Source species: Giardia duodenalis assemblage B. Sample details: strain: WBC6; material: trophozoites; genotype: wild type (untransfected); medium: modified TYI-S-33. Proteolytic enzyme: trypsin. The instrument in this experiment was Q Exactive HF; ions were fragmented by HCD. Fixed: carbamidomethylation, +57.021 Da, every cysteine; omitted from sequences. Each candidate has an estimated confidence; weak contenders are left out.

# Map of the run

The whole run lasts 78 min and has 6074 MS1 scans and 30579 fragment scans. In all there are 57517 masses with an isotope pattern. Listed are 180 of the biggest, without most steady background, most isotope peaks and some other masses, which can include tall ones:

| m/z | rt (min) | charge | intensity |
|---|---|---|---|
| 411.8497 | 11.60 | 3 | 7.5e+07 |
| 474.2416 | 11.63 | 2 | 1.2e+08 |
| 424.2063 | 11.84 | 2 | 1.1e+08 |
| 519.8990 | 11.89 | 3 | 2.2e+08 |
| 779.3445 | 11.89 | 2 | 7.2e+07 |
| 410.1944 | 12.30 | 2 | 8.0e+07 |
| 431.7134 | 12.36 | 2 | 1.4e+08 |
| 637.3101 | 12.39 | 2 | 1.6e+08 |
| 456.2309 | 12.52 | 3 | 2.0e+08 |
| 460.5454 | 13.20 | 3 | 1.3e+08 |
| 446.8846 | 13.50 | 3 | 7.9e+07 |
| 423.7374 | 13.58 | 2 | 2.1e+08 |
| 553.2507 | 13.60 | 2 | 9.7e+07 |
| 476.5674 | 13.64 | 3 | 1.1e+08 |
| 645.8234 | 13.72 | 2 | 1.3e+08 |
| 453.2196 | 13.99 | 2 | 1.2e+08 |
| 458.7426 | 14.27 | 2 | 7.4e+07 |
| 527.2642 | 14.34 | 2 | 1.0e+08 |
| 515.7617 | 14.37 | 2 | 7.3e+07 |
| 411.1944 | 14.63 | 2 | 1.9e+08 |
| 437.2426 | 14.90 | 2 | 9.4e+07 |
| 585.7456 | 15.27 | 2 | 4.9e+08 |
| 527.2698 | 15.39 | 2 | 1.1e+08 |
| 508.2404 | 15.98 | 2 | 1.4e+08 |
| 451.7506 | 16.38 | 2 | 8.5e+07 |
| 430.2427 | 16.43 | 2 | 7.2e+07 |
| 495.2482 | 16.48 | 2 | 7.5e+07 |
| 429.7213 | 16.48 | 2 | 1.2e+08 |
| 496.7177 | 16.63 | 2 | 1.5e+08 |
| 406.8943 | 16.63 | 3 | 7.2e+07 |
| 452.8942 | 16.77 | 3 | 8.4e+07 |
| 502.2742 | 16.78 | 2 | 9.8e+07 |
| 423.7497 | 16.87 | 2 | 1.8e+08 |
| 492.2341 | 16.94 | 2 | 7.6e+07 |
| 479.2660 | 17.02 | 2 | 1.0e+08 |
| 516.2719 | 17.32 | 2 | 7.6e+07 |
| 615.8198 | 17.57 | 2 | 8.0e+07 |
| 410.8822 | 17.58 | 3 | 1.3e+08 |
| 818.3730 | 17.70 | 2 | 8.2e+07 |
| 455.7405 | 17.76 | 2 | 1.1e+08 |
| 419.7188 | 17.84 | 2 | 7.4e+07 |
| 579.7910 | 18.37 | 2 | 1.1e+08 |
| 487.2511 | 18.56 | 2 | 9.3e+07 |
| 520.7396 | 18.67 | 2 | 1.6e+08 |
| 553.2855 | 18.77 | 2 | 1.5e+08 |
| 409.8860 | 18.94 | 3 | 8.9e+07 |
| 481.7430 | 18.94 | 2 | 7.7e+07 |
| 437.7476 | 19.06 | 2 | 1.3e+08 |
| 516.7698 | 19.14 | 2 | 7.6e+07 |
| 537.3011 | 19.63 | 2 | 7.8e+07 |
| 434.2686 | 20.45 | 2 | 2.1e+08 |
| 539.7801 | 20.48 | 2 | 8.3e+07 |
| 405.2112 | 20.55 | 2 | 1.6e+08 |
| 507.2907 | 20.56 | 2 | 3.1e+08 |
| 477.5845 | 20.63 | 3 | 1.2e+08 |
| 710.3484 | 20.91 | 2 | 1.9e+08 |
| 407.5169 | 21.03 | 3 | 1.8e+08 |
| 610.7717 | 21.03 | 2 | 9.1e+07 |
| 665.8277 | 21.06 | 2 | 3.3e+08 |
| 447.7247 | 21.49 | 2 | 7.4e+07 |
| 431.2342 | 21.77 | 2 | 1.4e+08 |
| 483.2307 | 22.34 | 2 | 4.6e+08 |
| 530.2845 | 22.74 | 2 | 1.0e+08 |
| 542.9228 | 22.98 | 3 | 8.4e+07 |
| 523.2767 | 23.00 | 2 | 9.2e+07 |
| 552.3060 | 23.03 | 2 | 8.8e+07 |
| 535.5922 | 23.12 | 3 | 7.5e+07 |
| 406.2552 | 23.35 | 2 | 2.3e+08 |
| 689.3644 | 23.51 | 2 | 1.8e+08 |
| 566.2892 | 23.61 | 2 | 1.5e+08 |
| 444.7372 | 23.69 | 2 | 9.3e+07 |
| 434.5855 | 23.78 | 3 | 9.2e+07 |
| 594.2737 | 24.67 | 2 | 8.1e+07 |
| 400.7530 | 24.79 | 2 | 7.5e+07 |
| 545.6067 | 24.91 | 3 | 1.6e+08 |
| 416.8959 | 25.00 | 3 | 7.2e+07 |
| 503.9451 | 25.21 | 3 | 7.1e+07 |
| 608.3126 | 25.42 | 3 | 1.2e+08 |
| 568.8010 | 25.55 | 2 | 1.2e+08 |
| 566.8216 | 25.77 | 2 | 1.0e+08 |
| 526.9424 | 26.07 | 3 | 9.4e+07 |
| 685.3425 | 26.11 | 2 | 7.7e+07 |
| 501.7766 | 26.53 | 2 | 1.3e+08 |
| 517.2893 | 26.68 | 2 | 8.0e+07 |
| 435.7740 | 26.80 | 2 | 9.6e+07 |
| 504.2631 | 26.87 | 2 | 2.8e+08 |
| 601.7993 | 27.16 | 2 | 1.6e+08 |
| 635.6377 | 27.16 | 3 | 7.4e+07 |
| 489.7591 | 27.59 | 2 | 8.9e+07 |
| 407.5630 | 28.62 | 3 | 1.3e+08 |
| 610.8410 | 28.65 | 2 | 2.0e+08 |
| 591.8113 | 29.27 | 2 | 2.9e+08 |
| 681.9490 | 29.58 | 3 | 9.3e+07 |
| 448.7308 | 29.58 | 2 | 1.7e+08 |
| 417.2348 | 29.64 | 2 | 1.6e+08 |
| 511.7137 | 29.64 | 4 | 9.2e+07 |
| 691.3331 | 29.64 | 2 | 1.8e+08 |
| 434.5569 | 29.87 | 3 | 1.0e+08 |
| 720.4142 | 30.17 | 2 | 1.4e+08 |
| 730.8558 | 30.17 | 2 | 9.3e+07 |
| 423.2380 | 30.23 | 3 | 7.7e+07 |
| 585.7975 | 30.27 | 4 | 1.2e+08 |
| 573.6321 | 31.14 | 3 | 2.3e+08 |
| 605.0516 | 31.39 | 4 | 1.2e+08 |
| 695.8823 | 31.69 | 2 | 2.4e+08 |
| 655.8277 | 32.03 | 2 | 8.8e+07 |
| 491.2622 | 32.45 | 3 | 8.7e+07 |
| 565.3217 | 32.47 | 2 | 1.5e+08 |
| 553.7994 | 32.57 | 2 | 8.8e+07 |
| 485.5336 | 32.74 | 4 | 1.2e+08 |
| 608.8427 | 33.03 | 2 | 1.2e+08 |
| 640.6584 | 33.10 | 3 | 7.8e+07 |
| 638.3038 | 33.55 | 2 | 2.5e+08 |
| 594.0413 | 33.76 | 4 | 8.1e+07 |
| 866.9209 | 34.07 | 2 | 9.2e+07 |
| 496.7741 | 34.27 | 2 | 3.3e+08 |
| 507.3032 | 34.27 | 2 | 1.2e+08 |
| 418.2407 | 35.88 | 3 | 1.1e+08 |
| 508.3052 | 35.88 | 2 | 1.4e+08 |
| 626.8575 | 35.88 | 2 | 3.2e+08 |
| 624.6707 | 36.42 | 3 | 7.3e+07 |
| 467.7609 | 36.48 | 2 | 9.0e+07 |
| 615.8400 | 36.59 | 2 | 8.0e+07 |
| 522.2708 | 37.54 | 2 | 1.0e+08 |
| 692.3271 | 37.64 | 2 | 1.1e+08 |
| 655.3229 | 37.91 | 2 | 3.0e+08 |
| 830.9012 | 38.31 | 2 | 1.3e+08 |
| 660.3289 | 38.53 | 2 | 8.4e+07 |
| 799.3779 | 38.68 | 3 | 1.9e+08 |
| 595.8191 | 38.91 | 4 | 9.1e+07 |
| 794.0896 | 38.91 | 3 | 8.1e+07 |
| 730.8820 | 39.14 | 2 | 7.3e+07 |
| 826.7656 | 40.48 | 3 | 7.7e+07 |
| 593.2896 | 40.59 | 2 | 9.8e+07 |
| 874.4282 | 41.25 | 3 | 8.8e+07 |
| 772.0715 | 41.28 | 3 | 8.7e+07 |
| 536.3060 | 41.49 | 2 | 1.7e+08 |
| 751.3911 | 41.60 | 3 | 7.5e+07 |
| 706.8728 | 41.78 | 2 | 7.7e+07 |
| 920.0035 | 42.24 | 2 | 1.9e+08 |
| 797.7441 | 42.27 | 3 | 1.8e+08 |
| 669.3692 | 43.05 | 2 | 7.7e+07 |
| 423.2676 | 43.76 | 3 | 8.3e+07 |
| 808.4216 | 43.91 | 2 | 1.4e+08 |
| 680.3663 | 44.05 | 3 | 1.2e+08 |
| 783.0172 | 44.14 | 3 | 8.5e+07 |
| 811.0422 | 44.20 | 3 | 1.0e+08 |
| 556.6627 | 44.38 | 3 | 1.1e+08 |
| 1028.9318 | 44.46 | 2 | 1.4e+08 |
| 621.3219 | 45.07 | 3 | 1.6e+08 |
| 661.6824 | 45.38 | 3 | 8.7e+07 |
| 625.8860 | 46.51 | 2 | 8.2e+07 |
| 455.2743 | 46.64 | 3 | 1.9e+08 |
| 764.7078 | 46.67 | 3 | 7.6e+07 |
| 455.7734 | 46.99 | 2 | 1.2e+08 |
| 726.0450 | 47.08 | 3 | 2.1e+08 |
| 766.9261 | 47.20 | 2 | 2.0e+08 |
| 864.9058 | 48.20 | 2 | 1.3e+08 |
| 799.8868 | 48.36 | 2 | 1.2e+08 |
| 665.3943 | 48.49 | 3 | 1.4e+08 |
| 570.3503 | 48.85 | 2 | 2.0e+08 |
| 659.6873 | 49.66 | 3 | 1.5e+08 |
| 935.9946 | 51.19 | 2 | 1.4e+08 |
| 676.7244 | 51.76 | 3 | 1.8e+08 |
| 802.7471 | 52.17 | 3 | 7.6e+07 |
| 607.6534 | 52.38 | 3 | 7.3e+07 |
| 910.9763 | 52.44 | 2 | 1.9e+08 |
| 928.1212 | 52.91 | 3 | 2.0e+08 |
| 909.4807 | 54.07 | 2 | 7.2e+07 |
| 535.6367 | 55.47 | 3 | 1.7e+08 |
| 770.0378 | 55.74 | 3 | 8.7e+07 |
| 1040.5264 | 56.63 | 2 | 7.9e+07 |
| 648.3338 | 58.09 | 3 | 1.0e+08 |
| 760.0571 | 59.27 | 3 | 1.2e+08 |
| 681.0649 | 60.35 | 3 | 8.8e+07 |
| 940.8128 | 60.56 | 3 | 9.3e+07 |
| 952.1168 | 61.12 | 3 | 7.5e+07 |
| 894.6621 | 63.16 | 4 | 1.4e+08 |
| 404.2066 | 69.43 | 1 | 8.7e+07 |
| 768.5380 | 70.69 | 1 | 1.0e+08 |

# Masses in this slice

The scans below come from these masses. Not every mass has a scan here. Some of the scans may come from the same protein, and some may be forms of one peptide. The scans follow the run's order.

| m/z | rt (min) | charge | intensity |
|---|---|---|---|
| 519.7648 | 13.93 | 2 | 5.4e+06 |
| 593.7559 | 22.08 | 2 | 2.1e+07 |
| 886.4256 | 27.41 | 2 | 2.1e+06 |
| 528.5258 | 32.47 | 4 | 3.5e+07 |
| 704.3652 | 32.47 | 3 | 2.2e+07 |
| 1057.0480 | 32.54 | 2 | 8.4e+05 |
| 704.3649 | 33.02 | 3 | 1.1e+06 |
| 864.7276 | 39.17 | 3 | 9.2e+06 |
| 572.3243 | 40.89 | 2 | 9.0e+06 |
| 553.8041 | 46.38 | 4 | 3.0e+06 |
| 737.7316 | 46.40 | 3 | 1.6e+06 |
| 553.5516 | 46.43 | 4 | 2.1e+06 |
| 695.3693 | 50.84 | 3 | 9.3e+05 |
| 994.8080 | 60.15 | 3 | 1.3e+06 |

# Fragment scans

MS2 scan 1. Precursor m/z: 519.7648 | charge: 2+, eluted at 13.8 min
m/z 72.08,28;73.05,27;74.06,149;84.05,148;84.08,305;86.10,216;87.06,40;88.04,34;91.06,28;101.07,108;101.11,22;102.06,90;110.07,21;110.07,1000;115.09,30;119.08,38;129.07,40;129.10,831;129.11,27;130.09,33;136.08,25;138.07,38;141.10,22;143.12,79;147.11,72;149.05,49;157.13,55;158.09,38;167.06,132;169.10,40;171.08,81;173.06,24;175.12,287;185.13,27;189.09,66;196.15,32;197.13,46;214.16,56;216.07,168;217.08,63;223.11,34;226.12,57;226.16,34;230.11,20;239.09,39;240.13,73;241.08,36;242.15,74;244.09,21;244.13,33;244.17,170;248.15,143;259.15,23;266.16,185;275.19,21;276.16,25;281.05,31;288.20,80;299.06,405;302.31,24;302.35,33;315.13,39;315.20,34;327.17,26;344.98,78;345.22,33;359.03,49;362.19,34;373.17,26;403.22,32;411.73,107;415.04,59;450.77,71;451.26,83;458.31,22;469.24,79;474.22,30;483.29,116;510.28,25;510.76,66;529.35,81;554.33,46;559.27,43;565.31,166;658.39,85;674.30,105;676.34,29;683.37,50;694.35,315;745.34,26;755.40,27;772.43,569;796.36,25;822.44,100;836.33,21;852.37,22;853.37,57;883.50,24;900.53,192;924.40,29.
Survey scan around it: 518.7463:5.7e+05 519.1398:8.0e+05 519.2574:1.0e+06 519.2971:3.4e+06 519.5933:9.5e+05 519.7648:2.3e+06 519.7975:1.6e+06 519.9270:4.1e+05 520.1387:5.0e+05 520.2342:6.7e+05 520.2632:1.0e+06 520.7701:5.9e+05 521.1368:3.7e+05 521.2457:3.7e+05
Assignments: 175.12 = y1, 288.20 = y2, 451.26 = y3, 565.31 = y4, 694.35 = y5, 822.44 = y6, 411.73 = y6²⁺, 469.24 = y7²⁺, 217.08 = b2, 474.22 = b4, 158.09 = y1-NH3, 676.34 = y5-H2O, 403.22 = y6-NH3²⁺, 327.17 = b3-H2O, 74.06 = a1, 189.09 = a2, 510.76 = precursor-H2O²⁺, 373.17 = DKE internal, 84.05 = imm. E-H2O, 84.08 = imm. K-NH3, 86.10 = imm. L/I, 87.06 = imm. N, 88.04 = imm. D, 101.11 = imm. K, 102.06 = imm. E, 129.11 = imm. R, 136.08 = imm. Y
First choice: TDKENYIR [99%]
Protein: Ubiquitin-conjugating enzyme E2-17 kDa 3 (QR46_4459, A0A132NNN5)

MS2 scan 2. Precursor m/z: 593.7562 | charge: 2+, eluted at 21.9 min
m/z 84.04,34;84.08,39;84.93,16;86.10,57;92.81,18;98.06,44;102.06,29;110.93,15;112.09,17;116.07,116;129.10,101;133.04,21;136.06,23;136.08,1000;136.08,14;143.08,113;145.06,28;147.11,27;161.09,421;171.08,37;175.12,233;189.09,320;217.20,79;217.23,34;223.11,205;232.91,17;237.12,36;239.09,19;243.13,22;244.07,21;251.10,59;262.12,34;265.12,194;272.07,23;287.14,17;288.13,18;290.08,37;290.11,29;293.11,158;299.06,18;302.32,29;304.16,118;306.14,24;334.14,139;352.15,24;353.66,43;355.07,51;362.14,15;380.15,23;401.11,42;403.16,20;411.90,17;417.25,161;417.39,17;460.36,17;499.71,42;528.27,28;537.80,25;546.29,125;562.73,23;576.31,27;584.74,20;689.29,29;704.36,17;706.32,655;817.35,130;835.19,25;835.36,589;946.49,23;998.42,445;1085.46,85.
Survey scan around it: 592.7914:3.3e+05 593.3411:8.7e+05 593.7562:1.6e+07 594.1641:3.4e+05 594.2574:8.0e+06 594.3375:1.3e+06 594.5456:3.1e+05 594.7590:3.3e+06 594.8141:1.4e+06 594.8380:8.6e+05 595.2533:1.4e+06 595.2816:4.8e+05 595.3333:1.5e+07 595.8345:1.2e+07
Assignments: 175.12 = y1, 304.16 = y2, 417.25 = y3, 546.29 = y4, 706.32 = y5, 353.66 = y5²⁺, 835.36 = y6, 998.42 = y7, 499.71 = y7²⁺, 1085.46 = y8, 189.09 = b2, 352.15 = b3, 287.14 = y2-NH3, 528.27 = y4-H2O, 689.29 = y5-NH3, 817.35 = y6-H2O, 171.08 = b2-H2O, 334.14 = b3-H2O, 161.09 = a2, 223.11 = SY-CO internal, 243.13 = EL internal, 251.10 = SY internal, 265.12 = YE-CO internal, 272.07 = EC-H2O internal, 290.08 = EC internal, 293.11 = YE internal, 362.14 = SYE-H2O internal, 380.15 = SYE internal, 403.16 = CEL internal, 84.04 = imm. E-H2O, 86.10 = imm. L/I, 102.06 = imm. E, 112.09 = imm. R-NH3, 133.04 = imm. C(cam), 136.08 = imm. Y
First choice: TSYECELER [99%]

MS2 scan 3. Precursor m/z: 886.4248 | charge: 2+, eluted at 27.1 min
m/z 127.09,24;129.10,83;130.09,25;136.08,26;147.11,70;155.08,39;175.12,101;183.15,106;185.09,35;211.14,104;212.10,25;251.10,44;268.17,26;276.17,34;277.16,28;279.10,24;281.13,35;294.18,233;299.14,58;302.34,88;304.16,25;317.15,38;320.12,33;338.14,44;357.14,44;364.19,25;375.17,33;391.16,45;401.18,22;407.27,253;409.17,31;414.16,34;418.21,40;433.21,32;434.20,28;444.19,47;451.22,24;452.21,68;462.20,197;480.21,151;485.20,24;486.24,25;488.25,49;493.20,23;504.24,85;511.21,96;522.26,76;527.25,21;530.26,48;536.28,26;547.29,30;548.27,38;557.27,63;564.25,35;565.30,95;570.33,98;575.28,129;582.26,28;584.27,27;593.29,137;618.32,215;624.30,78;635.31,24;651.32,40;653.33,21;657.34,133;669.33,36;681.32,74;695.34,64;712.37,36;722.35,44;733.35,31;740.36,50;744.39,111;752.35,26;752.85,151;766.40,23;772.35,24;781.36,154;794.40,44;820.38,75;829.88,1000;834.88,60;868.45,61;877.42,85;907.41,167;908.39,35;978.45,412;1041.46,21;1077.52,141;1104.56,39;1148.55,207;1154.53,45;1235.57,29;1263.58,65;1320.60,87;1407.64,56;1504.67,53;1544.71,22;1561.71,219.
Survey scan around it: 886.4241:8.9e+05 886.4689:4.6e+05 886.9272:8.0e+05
Assignments: 175.12 = y1, 304.16 = y2, 418.21 = y3, 618.32 = y5, 733.35 = y6, 820.38 = y7, 907.41 = y8, 978.45 = y9, 1077.52 = y10, 1148.55 = y11, 1263.58 = y12, 1320.60 = y13, 1407.64 = y14, 1504.67 = y15, 752.85 = y15²⁺, 1561.71 = y16, 781.36 = y16²⁺, 829.88 = y17²⁺, 211.14 = b2, 268.17 = b3, 624.30 = b7, 695.34 = b8, 794.40 = b9, 1154.53 = b13, 401.18 = y3-NH3, 530.26 = y10-H2O²⁺, 772.35 = y16-H2O²⁺, 183.15 = a2, 877.42 = precursor-H2O²⁺, 127.09 = PG-CO internal, 155.08 = PG internal, 185.09 = PS internal, 299.14 = GPSG internal, 357.14 = PSGD internal, 511.21 = PGPSGD internal, 527.25 = PSGDAV internal
First choice: LPGPSGDAVASSDSINER [99%]

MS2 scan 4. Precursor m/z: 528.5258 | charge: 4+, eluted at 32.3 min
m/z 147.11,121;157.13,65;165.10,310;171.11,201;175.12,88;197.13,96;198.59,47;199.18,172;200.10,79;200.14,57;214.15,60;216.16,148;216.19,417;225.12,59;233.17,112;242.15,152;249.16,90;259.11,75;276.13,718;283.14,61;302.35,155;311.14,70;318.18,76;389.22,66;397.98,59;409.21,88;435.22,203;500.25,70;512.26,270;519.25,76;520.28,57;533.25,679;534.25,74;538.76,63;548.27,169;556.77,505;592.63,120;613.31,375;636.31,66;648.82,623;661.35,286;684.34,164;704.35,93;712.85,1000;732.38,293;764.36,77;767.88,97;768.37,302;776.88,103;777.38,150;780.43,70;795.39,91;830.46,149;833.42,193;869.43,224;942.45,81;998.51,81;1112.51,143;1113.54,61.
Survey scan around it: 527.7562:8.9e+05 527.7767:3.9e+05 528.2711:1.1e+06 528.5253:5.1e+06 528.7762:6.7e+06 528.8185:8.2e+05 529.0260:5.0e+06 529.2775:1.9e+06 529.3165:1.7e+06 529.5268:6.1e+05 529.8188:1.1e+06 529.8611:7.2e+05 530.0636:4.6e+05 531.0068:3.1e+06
Assignments: 175.12 = y1, 533.25 = y4, 661.35 = y5, 732.38 = y6, 869.43 = y7, 435.22 = y7²⁺, 1112.51 = y9, 556.77 = y9²⁺, 613.31 = y10²⁺, 409.21 = y10³⁺, 648.82 = y11²⁺, 684.34 = y12²⁺, 712.85 = y13²⁺, 776.88 = y14²⁺, 833.42 = y15²⁺, 171.11 = b2, 318.18 = b3, 704.35 = y13-NH3²⁺, 767.88 = y14-H2O²⁺, 768.37 = y14-NH3²⁺, 200.10 = GAA internal, 200.14 = AK internal, 214.15 = QI-CO internal, 242.15 = QI internal, 276.13 = FQ internal, 777.38 = y14²⁺ iso1
First choice: GIFQIQGAAINEHAKPTCR [99%]

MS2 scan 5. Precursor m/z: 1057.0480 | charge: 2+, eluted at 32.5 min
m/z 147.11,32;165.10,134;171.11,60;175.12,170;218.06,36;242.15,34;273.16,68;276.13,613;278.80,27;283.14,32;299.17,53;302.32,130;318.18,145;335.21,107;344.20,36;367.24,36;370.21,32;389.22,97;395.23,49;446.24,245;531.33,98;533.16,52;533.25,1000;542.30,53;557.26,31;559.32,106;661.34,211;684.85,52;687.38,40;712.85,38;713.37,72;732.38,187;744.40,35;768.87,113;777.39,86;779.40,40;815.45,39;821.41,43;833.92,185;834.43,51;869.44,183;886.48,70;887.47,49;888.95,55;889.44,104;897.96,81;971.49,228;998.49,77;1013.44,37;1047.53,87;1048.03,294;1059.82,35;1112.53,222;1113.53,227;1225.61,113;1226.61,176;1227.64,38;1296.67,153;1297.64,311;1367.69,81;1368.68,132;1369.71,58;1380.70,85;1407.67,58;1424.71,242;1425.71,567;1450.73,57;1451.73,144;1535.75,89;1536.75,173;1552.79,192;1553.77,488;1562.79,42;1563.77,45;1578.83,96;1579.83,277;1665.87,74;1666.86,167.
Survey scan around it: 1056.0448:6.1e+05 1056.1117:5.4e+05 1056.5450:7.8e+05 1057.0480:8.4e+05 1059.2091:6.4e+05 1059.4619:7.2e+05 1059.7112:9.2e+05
Assignments: 175.12 = y1, 533.25 = y4, 661.34 = y5, 732.38 = y6, 869.44 = y7, 998.49 = y8, 557.26 = y9²⁺, 1226.61 = y10, 1297.64 = y11, 1368.68 = y12, 1425.71 = y13, 1553.77 = y14, 777.39 = y14²⁺, 1666.86 = y15, 833.92 = y15²⁺, 897.96 = y16²⁺, 971.49 = y17²⁺, 171.11 = b2, 318.18 = b3, 446.24 = b4, 559.32 = b5, 687.38 = b6, 744.40 = b7, 815.45 = b8, 886.48 = b9, 1380.70 = b13, 1451.73 = b14, 1579.83 = b15, 1407.67 = y13-H2O, 1535.75 = y14-H2O, 1536.75 = y14-NH3, 768.87 = y14-NH3²⁺, 888.95 = y16-H2O²⁺, 889.44 = y16-NH3²⁺, 542.30 = b5-NH3, 1225.61 = b12-H2O, 1562.79 = b15-NH3, 531.33 = a5, 1047.53 = precursor-H2O²⁺, 1048.03 = precursor-NH3²⁺, 242.15 = QI internal, 276.13 = FQ internal, 299.17 = IQG internal, 370.21 = QIQ internal, 389.22 = IFQ internal
First choice: GIFQIQGAAIN[+0.9840]EHAKPTCR isolated at M+1 [85%]

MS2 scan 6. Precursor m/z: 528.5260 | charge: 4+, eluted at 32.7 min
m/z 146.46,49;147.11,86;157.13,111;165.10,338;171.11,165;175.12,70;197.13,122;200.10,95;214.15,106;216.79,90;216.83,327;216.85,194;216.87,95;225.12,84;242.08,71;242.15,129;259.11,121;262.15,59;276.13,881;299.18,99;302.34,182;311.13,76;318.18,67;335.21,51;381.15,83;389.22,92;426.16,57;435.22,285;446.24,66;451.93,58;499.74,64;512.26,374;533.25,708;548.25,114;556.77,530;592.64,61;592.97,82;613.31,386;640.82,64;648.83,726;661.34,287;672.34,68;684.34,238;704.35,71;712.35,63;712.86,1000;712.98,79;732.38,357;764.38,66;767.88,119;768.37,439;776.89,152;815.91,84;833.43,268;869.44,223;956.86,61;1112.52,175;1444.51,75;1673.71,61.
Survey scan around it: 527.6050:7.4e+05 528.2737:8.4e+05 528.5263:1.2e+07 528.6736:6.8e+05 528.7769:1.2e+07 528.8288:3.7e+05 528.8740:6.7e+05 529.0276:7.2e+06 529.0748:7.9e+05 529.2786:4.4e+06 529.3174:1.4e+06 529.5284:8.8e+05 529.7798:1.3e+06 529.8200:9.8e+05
The same precursor as scan 4 and at about the same time. Shared peaks include scan 4's y9, y9²⁺, y10²⁺, y11²⁺, y12²⁺, y13²⁺, y14²⁺ and y15²⁺.
Assignments: 175.12 = y1, 533.25 = y4, 661.34 = y5, 732.38 = y6, 869.44 = y7, 435.22 = y7²⁺, 499.74 = y8²⁺, 1112.52 = y9, 556.77 = y9²⁺, 613.31 = y10²⁺, 648.83 = y11²⁺, 684.34 = y12²⁺, 712.86 = y13²⁺, 776.89 = y14²⁺, 833.43 = y15²⁺, 171.11 = b2, 318.18 = b3, 446.24 = b4, 548.25 = y9-NH3²⁺, 704.35 = y13-NH3²⁺, 767.88 = y14-H2O²⁺, 768.37 = y14-NH3²⁺, 200.10 = GAA internal, 214.15 = QI-CO internal, 242.15 = QI internal, 276.13 = FQ internal, 381.15 = NEH internal, 389.22 = IFQ internal
First choice: GIFQIQGAAINEHAKPTCR [99%]

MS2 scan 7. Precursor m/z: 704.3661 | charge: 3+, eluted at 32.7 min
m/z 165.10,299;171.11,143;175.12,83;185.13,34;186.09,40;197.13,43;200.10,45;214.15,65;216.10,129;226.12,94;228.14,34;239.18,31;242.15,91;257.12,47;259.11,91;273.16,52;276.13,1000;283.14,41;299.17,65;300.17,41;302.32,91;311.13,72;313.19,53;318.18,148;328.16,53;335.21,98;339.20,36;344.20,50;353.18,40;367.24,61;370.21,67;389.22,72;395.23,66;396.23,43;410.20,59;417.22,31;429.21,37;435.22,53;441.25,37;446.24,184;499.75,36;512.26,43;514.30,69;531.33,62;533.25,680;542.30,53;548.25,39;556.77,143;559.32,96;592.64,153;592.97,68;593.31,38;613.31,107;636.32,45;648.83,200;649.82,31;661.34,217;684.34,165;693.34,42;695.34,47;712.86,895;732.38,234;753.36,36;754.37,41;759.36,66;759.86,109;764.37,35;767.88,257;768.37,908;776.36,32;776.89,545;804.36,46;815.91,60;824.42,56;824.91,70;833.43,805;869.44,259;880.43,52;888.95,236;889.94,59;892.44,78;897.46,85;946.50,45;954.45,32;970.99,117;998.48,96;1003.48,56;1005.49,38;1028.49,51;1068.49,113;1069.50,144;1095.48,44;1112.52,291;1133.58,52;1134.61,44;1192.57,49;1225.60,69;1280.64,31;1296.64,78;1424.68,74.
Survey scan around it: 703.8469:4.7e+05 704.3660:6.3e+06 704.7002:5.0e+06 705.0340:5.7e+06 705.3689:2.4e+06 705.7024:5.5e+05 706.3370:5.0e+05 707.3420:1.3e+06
Same neutral mass as scan 6, in a different charge state and at about the same time. Shared peaks include that scan's y9, y9²⁺, y10²⁺, y11²⁺, y12²⁺, y13²⁺, y14²⁺ and y15²⁺.
Assignments: 175.12 = y1, 533.25 = y4, 661.34 = y5, 732.38 = y6, 869.44 = y7, 435.22 = y7²⁺, 998.48 = y8, 499.75 = y8²⁺, 1112.52 = y9, 556.77 = y9²⁺, 1225.60 = y10, 613.31 = y10²⁺, 1296.64 = y11, 648.83 = y11²⁺, 684.34 = y12²⁺, 712.86 = y13²⁺, 776.89 = y14²⁺, 833.43 = y15²⁺, 897.46 = y16²⁺, 970.99 = y17²⁺, 171.11 = b2, 318.18 = b3, 446.24 = b4, 559.32 = b5, 548.25 = y9-NH3²⁺, 767.88 = y14-H2O²⁺, 768.37 = y14-NH3²⁺, 824.42 = y15-H2O²⁺, 824.91 = y15-NH3²⁺, 888.95 = y16-NH3²⁺, 300.17 = b3-H2O, 429.21 = b4-NH3, 542.30 = b5-NH3, 531.33 = a5, 185.13 = AI internal, 186.09 = QG internal, 200.10 = GAA internal, 214.15 = QI-CO internal, 228.14 = IN internal, 242.15 = QI internal, 257.12 = QGA internal, 276.13 = FQ internal, 299.17 = IQG internal, 313.19 = GAAI internal, 328.16 = QGAA internal, 370.21 = QIQ internal, 389.22 = IFQ internal
First choice: GIFQIQGAAINEHAKPTCR [99%]

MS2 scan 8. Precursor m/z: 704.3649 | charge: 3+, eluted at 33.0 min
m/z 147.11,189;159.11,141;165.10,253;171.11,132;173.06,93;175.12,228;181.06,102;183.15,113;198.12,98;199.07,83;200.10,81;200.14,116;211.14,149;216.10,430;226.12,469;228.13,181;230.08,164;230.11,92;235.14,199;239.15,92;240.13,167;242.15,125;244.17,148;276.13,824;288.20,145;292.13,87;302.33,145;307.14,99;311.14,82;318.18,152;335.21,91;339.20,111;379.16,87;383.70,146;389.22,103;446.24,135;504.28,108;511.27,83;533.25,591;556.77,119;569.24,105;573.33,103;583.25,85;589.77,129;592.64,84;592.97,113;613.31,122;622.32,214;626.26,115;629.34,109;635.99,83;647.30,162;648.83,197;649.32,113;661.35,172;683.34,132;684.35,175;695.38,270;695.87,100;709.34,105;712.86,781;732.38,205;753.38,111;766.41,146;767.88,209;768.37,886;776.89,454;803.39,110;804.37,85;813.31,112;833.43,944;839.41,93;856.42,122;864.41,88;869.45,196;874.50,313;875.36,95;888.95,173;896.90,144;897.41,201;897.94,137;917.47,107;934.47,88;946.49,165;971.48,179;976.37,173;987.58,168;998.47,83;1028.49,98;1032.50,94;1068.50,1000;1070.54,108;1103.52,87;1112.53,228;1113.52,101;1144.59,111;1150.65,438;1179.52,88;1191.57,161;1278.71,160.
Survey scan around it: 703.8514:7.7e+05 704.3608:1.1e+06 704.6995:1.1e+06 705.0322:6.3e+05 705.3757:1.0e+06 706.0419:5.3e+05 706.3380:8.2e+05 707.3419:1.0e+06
The same neutral mass as scan 4, in a different charge state. Shared peaks include that scan's y9, y9²⁺, y10²⁺, y11²⁺, y12²⁺, y13²⁺, y14²⁺ and y15²⁺.
Assignments: 175.12 = y1, 533.25 = y4, 661.35 = y5, 732.38 = y6, 869.45 = y7, 1112.53 = y9, 556.77 = y9²⁺, 613.31 = y10²⁺, 648.83 = y11²⁺, 684.35 = y12²⁺, 712.86 = y13²⁺, 776.89 = y14²⁺, 833.43 = y15²⁺, 171.11 = b2, 318.18 = b3, 446.24 = b4, 767.88 = y14-H2O²⁺, 768.37 = y14-NH3²⁺, 888.95 = y16-NH3²⁺, 200.10 = GAA internal, 389.22 = IFQ internal
First choice: GIFQIQGAAINEHAKPTCR [99%]

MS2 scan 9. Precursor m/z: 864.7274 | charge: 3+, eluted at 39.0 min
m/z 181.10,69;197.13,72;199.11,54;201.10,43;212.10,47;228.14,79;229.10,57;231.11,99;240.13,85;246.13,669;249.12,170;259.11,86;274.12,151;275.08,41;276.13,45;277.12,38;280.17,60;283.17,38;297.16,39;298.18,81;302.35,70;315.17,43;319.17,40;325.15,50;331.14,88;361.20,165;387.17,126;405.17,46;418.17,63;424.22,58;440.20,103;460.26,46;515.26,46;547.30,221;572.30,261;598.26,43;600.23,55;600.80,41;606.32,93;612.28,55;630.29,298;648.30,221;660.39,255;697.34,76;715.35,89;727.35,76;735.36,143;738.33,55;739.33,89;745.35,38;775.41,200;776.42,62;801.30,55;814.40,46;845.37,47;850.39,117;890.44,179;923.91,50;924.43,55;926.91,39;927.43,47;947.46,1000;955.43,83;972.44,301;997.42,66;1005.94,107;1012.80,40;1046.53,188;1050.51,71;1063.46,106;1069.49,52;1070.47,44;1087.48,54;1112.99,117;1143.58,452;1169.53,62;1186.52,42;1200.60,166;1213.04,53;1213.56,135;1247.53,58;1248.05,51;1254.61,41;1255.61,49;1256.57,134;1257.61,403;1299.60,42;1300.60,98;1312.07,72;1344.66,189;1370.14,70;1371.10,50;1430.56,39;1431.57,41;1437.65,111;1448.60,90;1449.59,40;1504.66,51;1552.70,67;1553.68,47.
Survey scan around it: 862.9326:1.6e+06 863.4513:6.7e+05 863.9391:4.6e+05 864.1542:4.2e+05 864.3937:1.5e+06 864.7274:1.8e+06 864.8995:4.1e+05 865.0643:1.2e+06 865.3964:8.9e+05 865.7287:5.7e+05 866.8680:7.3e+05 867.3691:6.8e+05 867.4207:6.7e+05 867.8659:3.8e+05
Assignments: 361.20 = y2, 460.26 = y3, 547.30 = y4, 660.39 = y5, 775.41 = y6, 890.44 = y7, 947.46 = y8, 1046.53 = y9, 1143.58 = y10, 572.30 = y10²⁺, 1200.60 = y11, 600.80 = y11²⁺, 1257.61 = y12, 1344.66 = y13, 1504.66 = y14, 923.91 = y17²⁺, 972.44 = y18²⁺, 277.12 = b2, 405.17 = b3, 648.30 = b5, 745.35 = b6, 1087.48 = b9, 1247.53 = b10, 1448.60 = b13, 259.11 = b2-H2O, 387.17 = b3-H2O, 515.26 = b4-H2O, 630.29 = b5-H2O, 727.35 = b6-H2O, 955.43 = b8-H2O, 1069.49 = b9-H2O, 1070.47 = b9-NH3, 1430.56 = b13-H2O, 1431.57 = b13-NH3, 249.12 = a2, 197.13 = PV internal, 201.10 = PM-CO internal, 212.10 = GGP internal, 229.10 = PM internal, 275.08 = NC internal, 276.13 = FQ internal, 440.20 = PPMN internal, 600.23 = PPMNC internal
First choice: EFQKDPPMNCSGGPVGDDISVWR isolated at M+1 [99%]
Protein: Ubiquitin-conjugating enzyme E2-17 kDa 3 (QR46_4459, A0A132NNN5)

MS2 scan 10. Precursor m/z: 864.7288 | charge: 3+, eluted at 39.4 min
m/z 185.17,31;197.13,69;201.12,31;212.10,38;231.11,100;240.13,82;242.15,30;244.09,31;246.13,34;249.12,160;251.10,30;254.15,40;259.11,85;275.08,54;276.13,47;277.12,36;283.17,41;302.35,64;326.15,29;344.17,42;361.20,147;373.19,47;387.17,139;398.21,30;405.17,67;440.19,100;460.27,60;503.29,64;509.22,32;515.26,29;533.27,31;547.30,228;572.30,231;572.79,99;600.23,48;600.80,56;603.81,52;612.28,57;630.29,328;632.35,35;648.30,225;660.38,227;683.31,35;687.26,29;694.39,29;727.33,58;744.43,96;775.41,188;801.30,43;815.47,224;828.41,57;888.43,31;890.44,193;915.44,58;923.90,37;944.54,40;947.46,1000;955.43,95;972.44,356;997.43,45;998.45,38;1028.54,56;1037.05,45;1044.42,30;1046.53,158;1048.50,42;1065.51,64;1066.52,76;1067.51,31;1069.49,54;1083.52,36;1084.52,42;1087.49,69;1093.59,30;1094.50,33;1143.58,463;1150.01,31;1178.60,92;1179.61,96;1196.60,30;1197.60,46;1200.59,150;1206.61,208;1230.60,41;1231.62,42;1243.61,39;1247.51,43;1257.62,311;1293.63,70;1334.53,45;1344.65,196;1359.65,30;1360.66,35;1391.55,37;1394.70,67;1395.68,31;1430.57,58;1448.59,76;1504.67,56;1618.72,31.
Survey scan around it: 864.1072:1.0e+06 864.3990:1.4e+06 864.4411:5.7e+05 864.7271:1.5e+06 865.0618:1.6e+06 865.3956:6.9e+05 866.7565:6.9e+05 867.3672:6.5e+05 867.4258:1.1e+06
Assignments: 361.20 = y2, 460.27 = y3, 547.30 = y4, 660.38 = y5, 775.41 = y6, 890.44 = y7, 947.46 = y8, 1046.53 = y9, 1143.58 = y10, 572.30 = y10²⁺, 1200.59 = y11, 600.80 = y11²⁺, 1257.62 = y12, 1344.65 = y13, 1504.67 = y14, 1618.72 = y15, 923.90 = y17²⁺, 972.44 = y18²⁺, 277.12 = b2, 405.17 = b3, 533.27 = b4, 648.30 = b5, 1087.49 = b9, 1247.51 = b10, 1334.53 = b11, 1391.55 = b12, 1448.59 = b13, 344.17 = y2-NH3, 259.11 = b2-H2O, 387.17 = b3-H2O, 515.26 = b4-H2O, 630.29 = b5-H2O, 727.33 = b6-H2O, 955.43 = b8-H2O, 1069.49 = b9-H2O, 1430.57 = b13-H2O, 249.12 = a2, 197.13 = PV internal, 201.12 = IS internal, 212.10 = GGP internal, 254.15 = GPV internal, 275.08 = NC internal, 276.13 = FQ internal, 326.15 = PPM internal, 440.19 = PPMN internal, 600.23 = PPMNC internal, 687.26 = PPMNCS internal
First choice: EFQKDPPMNCSGGPVGDDISVWR isolated at M+1 [99%]
Protein: Ubiquitin-conjugating enzyme E2-17 kDa 3 (QR46_4459, A0A132NNN5)

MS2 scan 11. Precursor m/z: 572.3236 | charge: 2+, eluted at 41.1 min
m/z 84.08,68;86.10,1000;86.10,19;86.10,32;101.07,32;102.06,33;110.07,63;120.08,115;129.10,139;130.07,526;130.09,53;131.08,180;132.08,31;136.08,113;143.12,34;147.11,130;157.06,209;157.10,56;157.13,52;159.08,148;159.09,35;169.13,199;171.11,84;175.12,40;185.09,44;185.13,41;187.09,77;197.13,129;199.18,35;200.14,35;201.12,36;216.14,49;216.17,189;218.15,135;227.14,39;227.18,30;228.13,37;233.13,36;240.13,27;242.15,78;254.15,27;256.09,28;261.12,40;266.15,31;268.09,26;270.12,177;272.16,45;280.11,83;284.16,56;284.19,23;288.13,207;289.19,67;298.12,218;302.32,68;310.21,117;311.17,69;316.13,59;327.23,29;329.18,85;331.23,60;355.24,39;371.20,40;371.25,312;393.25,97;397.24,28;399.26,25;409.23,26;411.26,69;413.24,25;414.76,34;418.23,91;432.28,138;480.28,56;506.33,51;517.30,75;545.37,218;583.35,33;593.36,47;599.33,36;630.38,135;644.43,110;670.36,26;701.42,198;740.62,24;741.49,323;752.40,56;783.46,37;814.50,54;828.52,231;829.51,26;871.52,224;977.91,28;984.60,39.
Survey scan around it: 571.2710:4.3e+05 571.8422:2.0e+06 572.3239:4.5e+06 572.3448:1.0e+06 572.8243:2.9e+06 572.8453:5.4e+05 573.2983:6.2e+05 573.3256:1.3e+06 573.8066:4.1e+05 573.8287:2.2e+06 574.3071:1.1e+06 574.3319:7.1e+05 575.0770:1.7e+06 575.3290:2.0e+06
Assignments: 147.11 = y1, 218.15 = y2, 331.23 = y3, 432.28 = y4, 545.37 = y5, 644.43 = y6, 741.49 = y7, 371.25 = y7²⁺, 828.52 = y8, 414.76 = y8²⁺, 316.13 = b2, 129.10 = y1-H2O, 130.09 = y1-NH3, 200.14 = y2-H2O, 201.12 = y2-NH3, 298.12 = b2-H2O, 102.06 = a1, 288.13 = a2, 266.15 = SPV-H2O internal, 284.16 = SPV internal, 310.21 = PVL internal, 397.24 = SPVL internal, 411.26 = PVLT internal, 84.08 = imm. K-NH3, 86.10 = imm. L/I, 159.09 = imm. W
First choice: EWSPVLTIAK [99%]
Protein: Ubiquitin-conjugating enzyme E2-17 kDa 3 (QR46_4459, A0A132NNN5)
Probable co-eluting peptide: SAIGLAIVEAAK, 2+, precursor 571.84. Ions: 159.08 = b2, 272.16 = b3, 289.19 = y3, 329.18 = b4, 418.23 = y4, 517.30 = y5, 630.38 = y6, 701.42 = y7, 871.52 = y9, 984.60 = y10

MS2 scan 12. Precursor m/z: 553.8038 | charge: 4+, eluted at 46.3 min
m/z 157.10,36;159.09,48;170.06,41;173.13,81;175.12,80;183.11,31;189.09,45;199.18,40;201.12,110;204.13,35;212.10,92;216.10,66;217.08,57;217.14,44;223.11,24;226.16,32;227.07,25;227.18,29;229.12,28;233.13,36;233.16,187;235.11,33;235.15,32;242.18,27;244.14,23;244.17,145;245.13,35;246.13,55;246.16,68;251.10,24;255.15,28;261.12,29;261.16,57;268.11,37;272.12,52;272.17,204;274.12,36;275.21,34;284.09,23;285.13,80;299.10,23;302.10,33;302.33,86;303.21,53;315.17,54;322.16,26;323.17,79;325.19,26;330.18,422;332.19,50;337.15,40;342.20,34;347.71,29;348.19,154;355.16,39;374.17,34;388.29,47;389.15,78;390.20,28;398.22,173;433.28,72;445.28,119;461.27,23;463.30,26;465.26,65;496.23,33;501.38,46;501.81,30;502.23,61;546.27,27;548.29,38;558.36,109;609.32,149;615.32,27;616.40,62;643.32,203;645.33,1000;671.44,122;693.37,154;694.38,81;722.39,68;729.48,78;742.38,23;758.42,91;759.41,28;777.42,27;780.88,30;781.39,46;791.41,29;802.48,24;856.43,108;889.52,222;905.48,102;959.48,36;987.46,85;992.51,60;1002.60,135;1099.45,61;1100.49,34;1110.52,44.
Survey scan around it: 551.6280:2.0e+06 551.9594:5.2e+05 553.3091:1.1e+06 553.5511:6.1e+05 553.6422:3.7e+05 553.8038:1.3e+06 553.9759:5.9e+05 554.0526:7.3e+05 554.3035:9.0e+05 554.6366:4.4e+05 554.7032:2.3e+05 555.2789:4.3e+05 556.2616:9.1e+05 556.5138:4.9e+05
Assignments: 275.21 = y2, 388.29 = y3, 501.38 = y4, 616.40 = y5, 729.48 = y6, 889.52 = y7, 1002.60 = y8, 501.81 = y8²⁺, 261.16 = b2, 398.22 = b3, 609.32 = b5, 722.39 = b6, 1110.52 = b10, 693.37 = y12-NH3²⁺, 791.41 = b7-H2O, 233.16 = a2, 272.12 = DGV internal, 284.09 = EDG-H2O internal, 302.10 = EDG internal, 315.17 = NIS internal, 325.19 = PNI internal, 342.20 = LDI internal, 389.15 = CLD internal, 502.23 = ICLD internal
First choice: IFHPNISEDGVICLDILKK isolated at M+1 [99%]
Protein: Ubiquitin-conjugating enzyme E2-17 kDa 3 (QR46_4459, A0A132NNN5)

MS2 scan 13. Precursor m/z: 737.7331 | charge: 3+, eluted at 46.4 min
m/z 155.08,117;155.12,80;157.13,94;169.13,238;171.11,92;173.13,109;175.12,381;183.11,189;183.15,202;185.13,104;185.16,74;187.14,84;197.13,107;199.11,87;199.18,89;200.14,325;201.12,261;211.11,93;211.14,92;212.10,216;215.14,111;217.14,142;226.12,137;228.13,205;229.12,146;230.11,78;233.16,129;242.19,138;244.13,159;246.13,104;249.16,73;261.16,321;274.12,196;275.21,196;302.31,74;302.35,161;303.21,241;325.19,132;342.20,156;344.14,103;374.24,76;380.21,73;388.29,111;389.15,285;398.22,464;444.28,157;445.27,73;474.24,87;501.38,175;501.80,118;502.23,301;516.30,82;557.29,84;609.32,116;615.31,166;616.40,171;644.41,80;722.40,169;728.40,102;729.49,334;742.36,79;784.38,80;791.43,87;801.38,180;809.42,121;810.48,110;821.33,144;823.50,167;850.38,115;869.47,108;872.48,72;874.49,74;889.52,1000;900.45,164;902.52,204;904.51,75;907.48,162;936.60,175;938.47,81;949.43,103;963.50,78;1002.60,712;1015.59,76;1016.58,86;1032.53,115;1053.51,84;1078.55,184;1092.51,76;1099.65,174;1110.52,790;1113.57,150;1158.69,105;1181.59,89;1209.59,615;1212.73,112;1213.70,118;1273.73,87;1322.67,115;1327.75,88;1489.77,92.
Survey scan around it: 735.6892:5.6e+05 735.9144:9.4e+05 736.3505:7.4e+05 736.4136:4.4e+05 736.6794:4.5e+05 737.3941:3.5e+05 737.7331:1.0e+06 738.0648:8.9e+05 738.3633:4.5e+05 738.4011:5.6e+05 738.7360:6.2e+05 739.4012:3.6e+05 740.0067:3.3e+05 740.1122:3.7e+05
Assignments: 275.21 = y2, 388.29 = y3, 501.38 = y4, 616.40 = y5, 729.49 = y6, 889.52 = y7, 1002.60 = y8, 501.80 = y8²⁺, 1158.69 = y10, 907.48 = y16²⁺, 261.16 = b2, 398.22 = b3, 609.32 = b5, 722.40 = b6, 938.47 = b8, 1110.52 = b10, 1209.59 = b11, 1322.67 = b12, 872.48 = y7-NH3, 380.21 = b3-H2O, 1092.51 = b10-H2O, 233.16 = a2, 1181.59 = a11, 173.13 = IS-CO internal, 183.11 = IS-H2O internal, 200.14 = NI-CO internal, 201.12 = IS internal, 212.10 = PN internal, 228.13 = NI internal, 229.12 = LD internal, 242.19 = LK internal, 246.13 = IC-CO internal, 274.12 = IC internal, 325.19 = PNI internal, 342.20 = LDI internal, 389.15 = CLD internal, 502.23 = ICLD internal
First choice: IFHPNISEDGVICLDILKK [99%]
Protein: Ubiquitin-conjugating enzyme E2-17 kDa 3 (QR46_4459, A0A132NNN5)

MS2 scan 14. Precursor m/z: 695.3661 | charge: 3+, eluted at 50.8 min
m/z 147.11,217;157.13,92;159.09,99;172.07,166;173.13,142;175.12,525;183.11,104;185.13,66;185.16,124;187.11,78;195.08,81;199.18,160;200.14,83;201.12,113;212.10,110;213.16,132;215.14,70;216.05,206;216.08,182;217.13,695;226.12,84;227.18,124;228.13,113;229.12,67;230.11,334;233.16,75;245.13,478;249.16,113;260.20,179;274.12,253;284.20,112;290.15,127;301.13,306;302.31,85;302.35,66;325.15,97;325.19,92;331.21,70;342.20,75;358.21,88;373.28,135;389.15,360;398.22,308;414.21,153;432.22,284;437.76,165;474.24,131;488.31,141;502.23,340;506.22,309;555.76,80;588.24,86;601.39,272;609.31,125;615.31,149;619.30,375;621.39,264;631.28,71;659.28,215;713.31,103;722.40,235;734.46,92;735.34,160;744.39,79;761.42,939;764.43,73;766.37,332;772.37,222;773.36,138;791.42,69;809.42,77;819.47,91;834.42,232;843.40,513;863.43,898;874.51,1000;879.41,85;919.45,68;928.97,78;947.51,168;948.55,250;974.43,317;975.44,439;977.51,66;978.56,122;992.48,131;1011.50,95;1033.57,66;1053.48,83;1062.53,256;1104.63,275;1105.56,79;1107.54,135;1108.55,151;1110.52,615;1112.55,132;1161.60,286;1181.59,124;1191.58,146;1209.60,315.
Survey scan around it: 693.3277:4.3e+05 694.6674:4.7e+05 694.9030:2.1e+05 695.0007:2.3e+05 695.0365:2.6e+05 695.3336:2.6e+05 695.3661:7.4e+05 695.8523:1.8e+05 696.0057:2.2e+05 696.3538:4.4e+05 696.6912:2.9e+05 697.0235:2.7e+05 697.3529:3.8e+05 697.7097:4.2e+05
Assignments: 147.11 = y1, 260.20 = y2, 373.28 = y3, 488.31 = y4, 601.39 = y5, 761.42 = y6, 874.51 = y7, 437.76 = y7²⁺, 398.22 = b3, 609.31 = b5, 722.40 = b6, 809.42 = b7, 1053.48 = b9, 1110.52 = b10, 555.76 = b10²⁺, 1209.60 = b11, 744.39 = y6-NH3, 791.42 = b7-H2O, 1191.58 = b11-H2O, 233.16 = a2, 325.19 = PNI internal, 342.20 = LDI internal, 389.15 = CLD internal, 502.23 = ICLD internal
First choice: IFHPNISEDGVICLDILK isolated at M+1 [99%]
Protein: Ubiquitin-conjugating enzyme E2-17 kDa 3 (QR46_4459, A0A132NNN5)

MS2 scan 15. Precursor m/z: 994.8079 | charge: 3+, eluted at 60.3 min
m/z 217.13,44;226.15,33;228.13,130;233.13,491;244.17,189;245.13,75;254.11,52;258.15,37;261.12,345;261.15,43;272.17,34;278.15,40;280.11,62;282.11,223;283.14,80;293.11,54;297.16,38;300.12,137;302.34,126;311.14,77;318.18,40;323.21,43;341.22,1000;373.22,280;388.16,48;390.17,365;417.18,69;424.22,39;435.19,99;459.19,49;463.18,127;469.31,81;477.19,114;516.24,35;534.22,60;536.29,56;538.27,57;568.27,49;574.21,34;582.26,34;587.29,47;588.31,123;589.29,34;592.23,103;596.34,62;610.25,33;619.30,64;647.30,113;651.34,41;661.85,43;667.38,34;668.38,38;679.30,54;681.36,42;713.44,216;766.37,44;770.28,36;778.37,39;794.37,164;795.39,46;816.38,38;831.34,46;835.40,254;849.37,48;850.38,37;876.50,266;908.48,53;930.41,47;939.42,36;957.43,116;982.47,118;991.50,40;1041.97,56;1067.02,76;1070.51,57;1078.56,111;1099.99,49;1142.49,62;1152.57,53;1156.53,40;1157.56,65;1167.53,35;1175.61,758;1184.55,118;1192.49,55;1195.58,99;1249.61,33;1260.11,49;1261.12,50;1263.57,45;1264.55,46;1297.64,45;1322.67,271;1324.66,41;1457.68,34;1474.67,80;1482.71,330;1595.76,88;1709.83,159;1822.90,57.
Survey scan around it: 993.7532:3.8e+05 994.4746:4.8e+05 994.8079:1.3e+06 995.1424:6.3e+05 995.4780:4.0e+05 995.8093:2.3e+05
Assignments: 244.17 = y2, 341.22 = y3, 469.31 = y4, 713.44 = y6, 876.50 = y7, 1078.56 = y9, 1175.61 = y10, 588.31 = y10²⁺, 1322.67 = y11, 661.85 = y11²⁺, 1482.71 = y12, 1709.83 = y14, 1822.90 = y15, 1067.02 = y17²⁺, 1195.58 = y20²⁺, 1260.11 = y21²⁺, 300.12 = b3, 463.18 = b4, 592.23 = b5, 849.37 = b8, 226.15 = y2-H2O, 323.21 = y3-H2O, 282.11 = b3-H2O, 574.21 = b5-H2O, 831.34 = b8-H2O, 435.19 = a4, 217.13 = FP-CO internal, 228.13 = LN internal, 233.13 = PY-CO internal, 245.13 = FP internal, 258.15 = SGI internal, 261.12 = PY internal, 283.14 = FY-CO internal, 293.11 = YE internal, 311.14 = FY internal, 318.18 = GIF internal, 373.22 = PFK internal, 388.16 = NIC internal, 390.17 = PYE internal, 424.22 = IFY internal, 477.19 = SPYE internal, 536.29 = YPFK internal, 538.27 = FYLN internal, 647.30 = PYESGI internal
First choice: DSPYESGIFYLNICFPSDYPFKPPK isolated at M+1 [99%]
Protein: Ubiquitin-conjugating enzyme E2-17 kDa 3 (QR46_4459, A0A132NNN5)

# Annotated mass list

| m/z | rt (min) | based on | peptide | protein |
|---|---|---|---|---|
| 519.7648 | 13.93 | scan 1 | TDKENYIR | Ubiquitin-conjugating enzyme E2-17 kDa 3 (A0A132NNN5) |
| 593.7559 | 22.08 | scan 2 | TSYECELER | - |
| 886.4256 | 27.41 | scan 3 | LPGPSGDAVASSDSINER | - |
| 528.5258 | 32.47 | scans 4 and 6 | GIFQIQGAAINEHAKPTCR | - |
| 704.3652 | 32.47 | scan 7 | GIFQIQGAAINEHAKPTCR | - |
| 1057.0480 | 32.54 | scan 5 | GIFQIQGAAIN[+0.9840]EHAKPTCR isolated at M+1 | - |
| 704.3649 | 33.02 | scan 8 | GIFQIQGAAINEHAKPTCR | - |
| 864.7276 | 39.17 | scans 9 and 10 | EFQKDPPMNCSGGPVGDDISVWR isolated at M+1 | Ubiquitin-conjugating enzyme E2-17 kDa 3 (A0A132NNN5) |
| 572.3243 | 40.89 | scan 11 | EWSPVLTIAK | Ubiquitin-conjugating enzyme E2-17 kDa 3 (A0A132NNN5) |
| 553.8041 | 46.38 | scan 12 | IFHPNISEDGVICLDILKK isolated at M+1 | Ubiquitin-conjugating enzyme E2-17 kDa 3 (A0A132NNN5) |
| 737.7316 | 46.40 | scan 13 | IFHPNISEDGVICLDILKK | Ubiquitin-conjugating enzyme E2-17 kDa 3 (A0A132NNN5) |
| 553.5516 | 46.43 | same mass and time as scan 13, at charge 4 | IFHPNISEDGVICLDILKK | Ubiquitin-conjugating enzyme E2-17 kDa 3 (A0A132NNN5) |
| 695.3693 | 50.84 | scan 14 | IFHPNISEDGVICLDILK isolated at M+1 | Ubiquitin-conjugating enzyme E2-17 kDa 3 (A0A132NNN5) |
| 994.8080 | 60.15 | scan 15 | DSPYESGIFYLNICFPSDYPFKPPK isolated at M+1 | Ubiquitin-conjugating enzyme E2-17 kDa 3 (A0A132NNN5) |

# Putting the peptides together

- Scans 1, 9, 10, 11, 12, 13, 14 and 15: 6 peptides of Ubiquitin-conjugating enzyme E2-17 kDa 3 (QR46_4459, A0A132NNN5). These scans cover residues 12-34, 42-66, 73-101 and 129-136 of its 149 residues.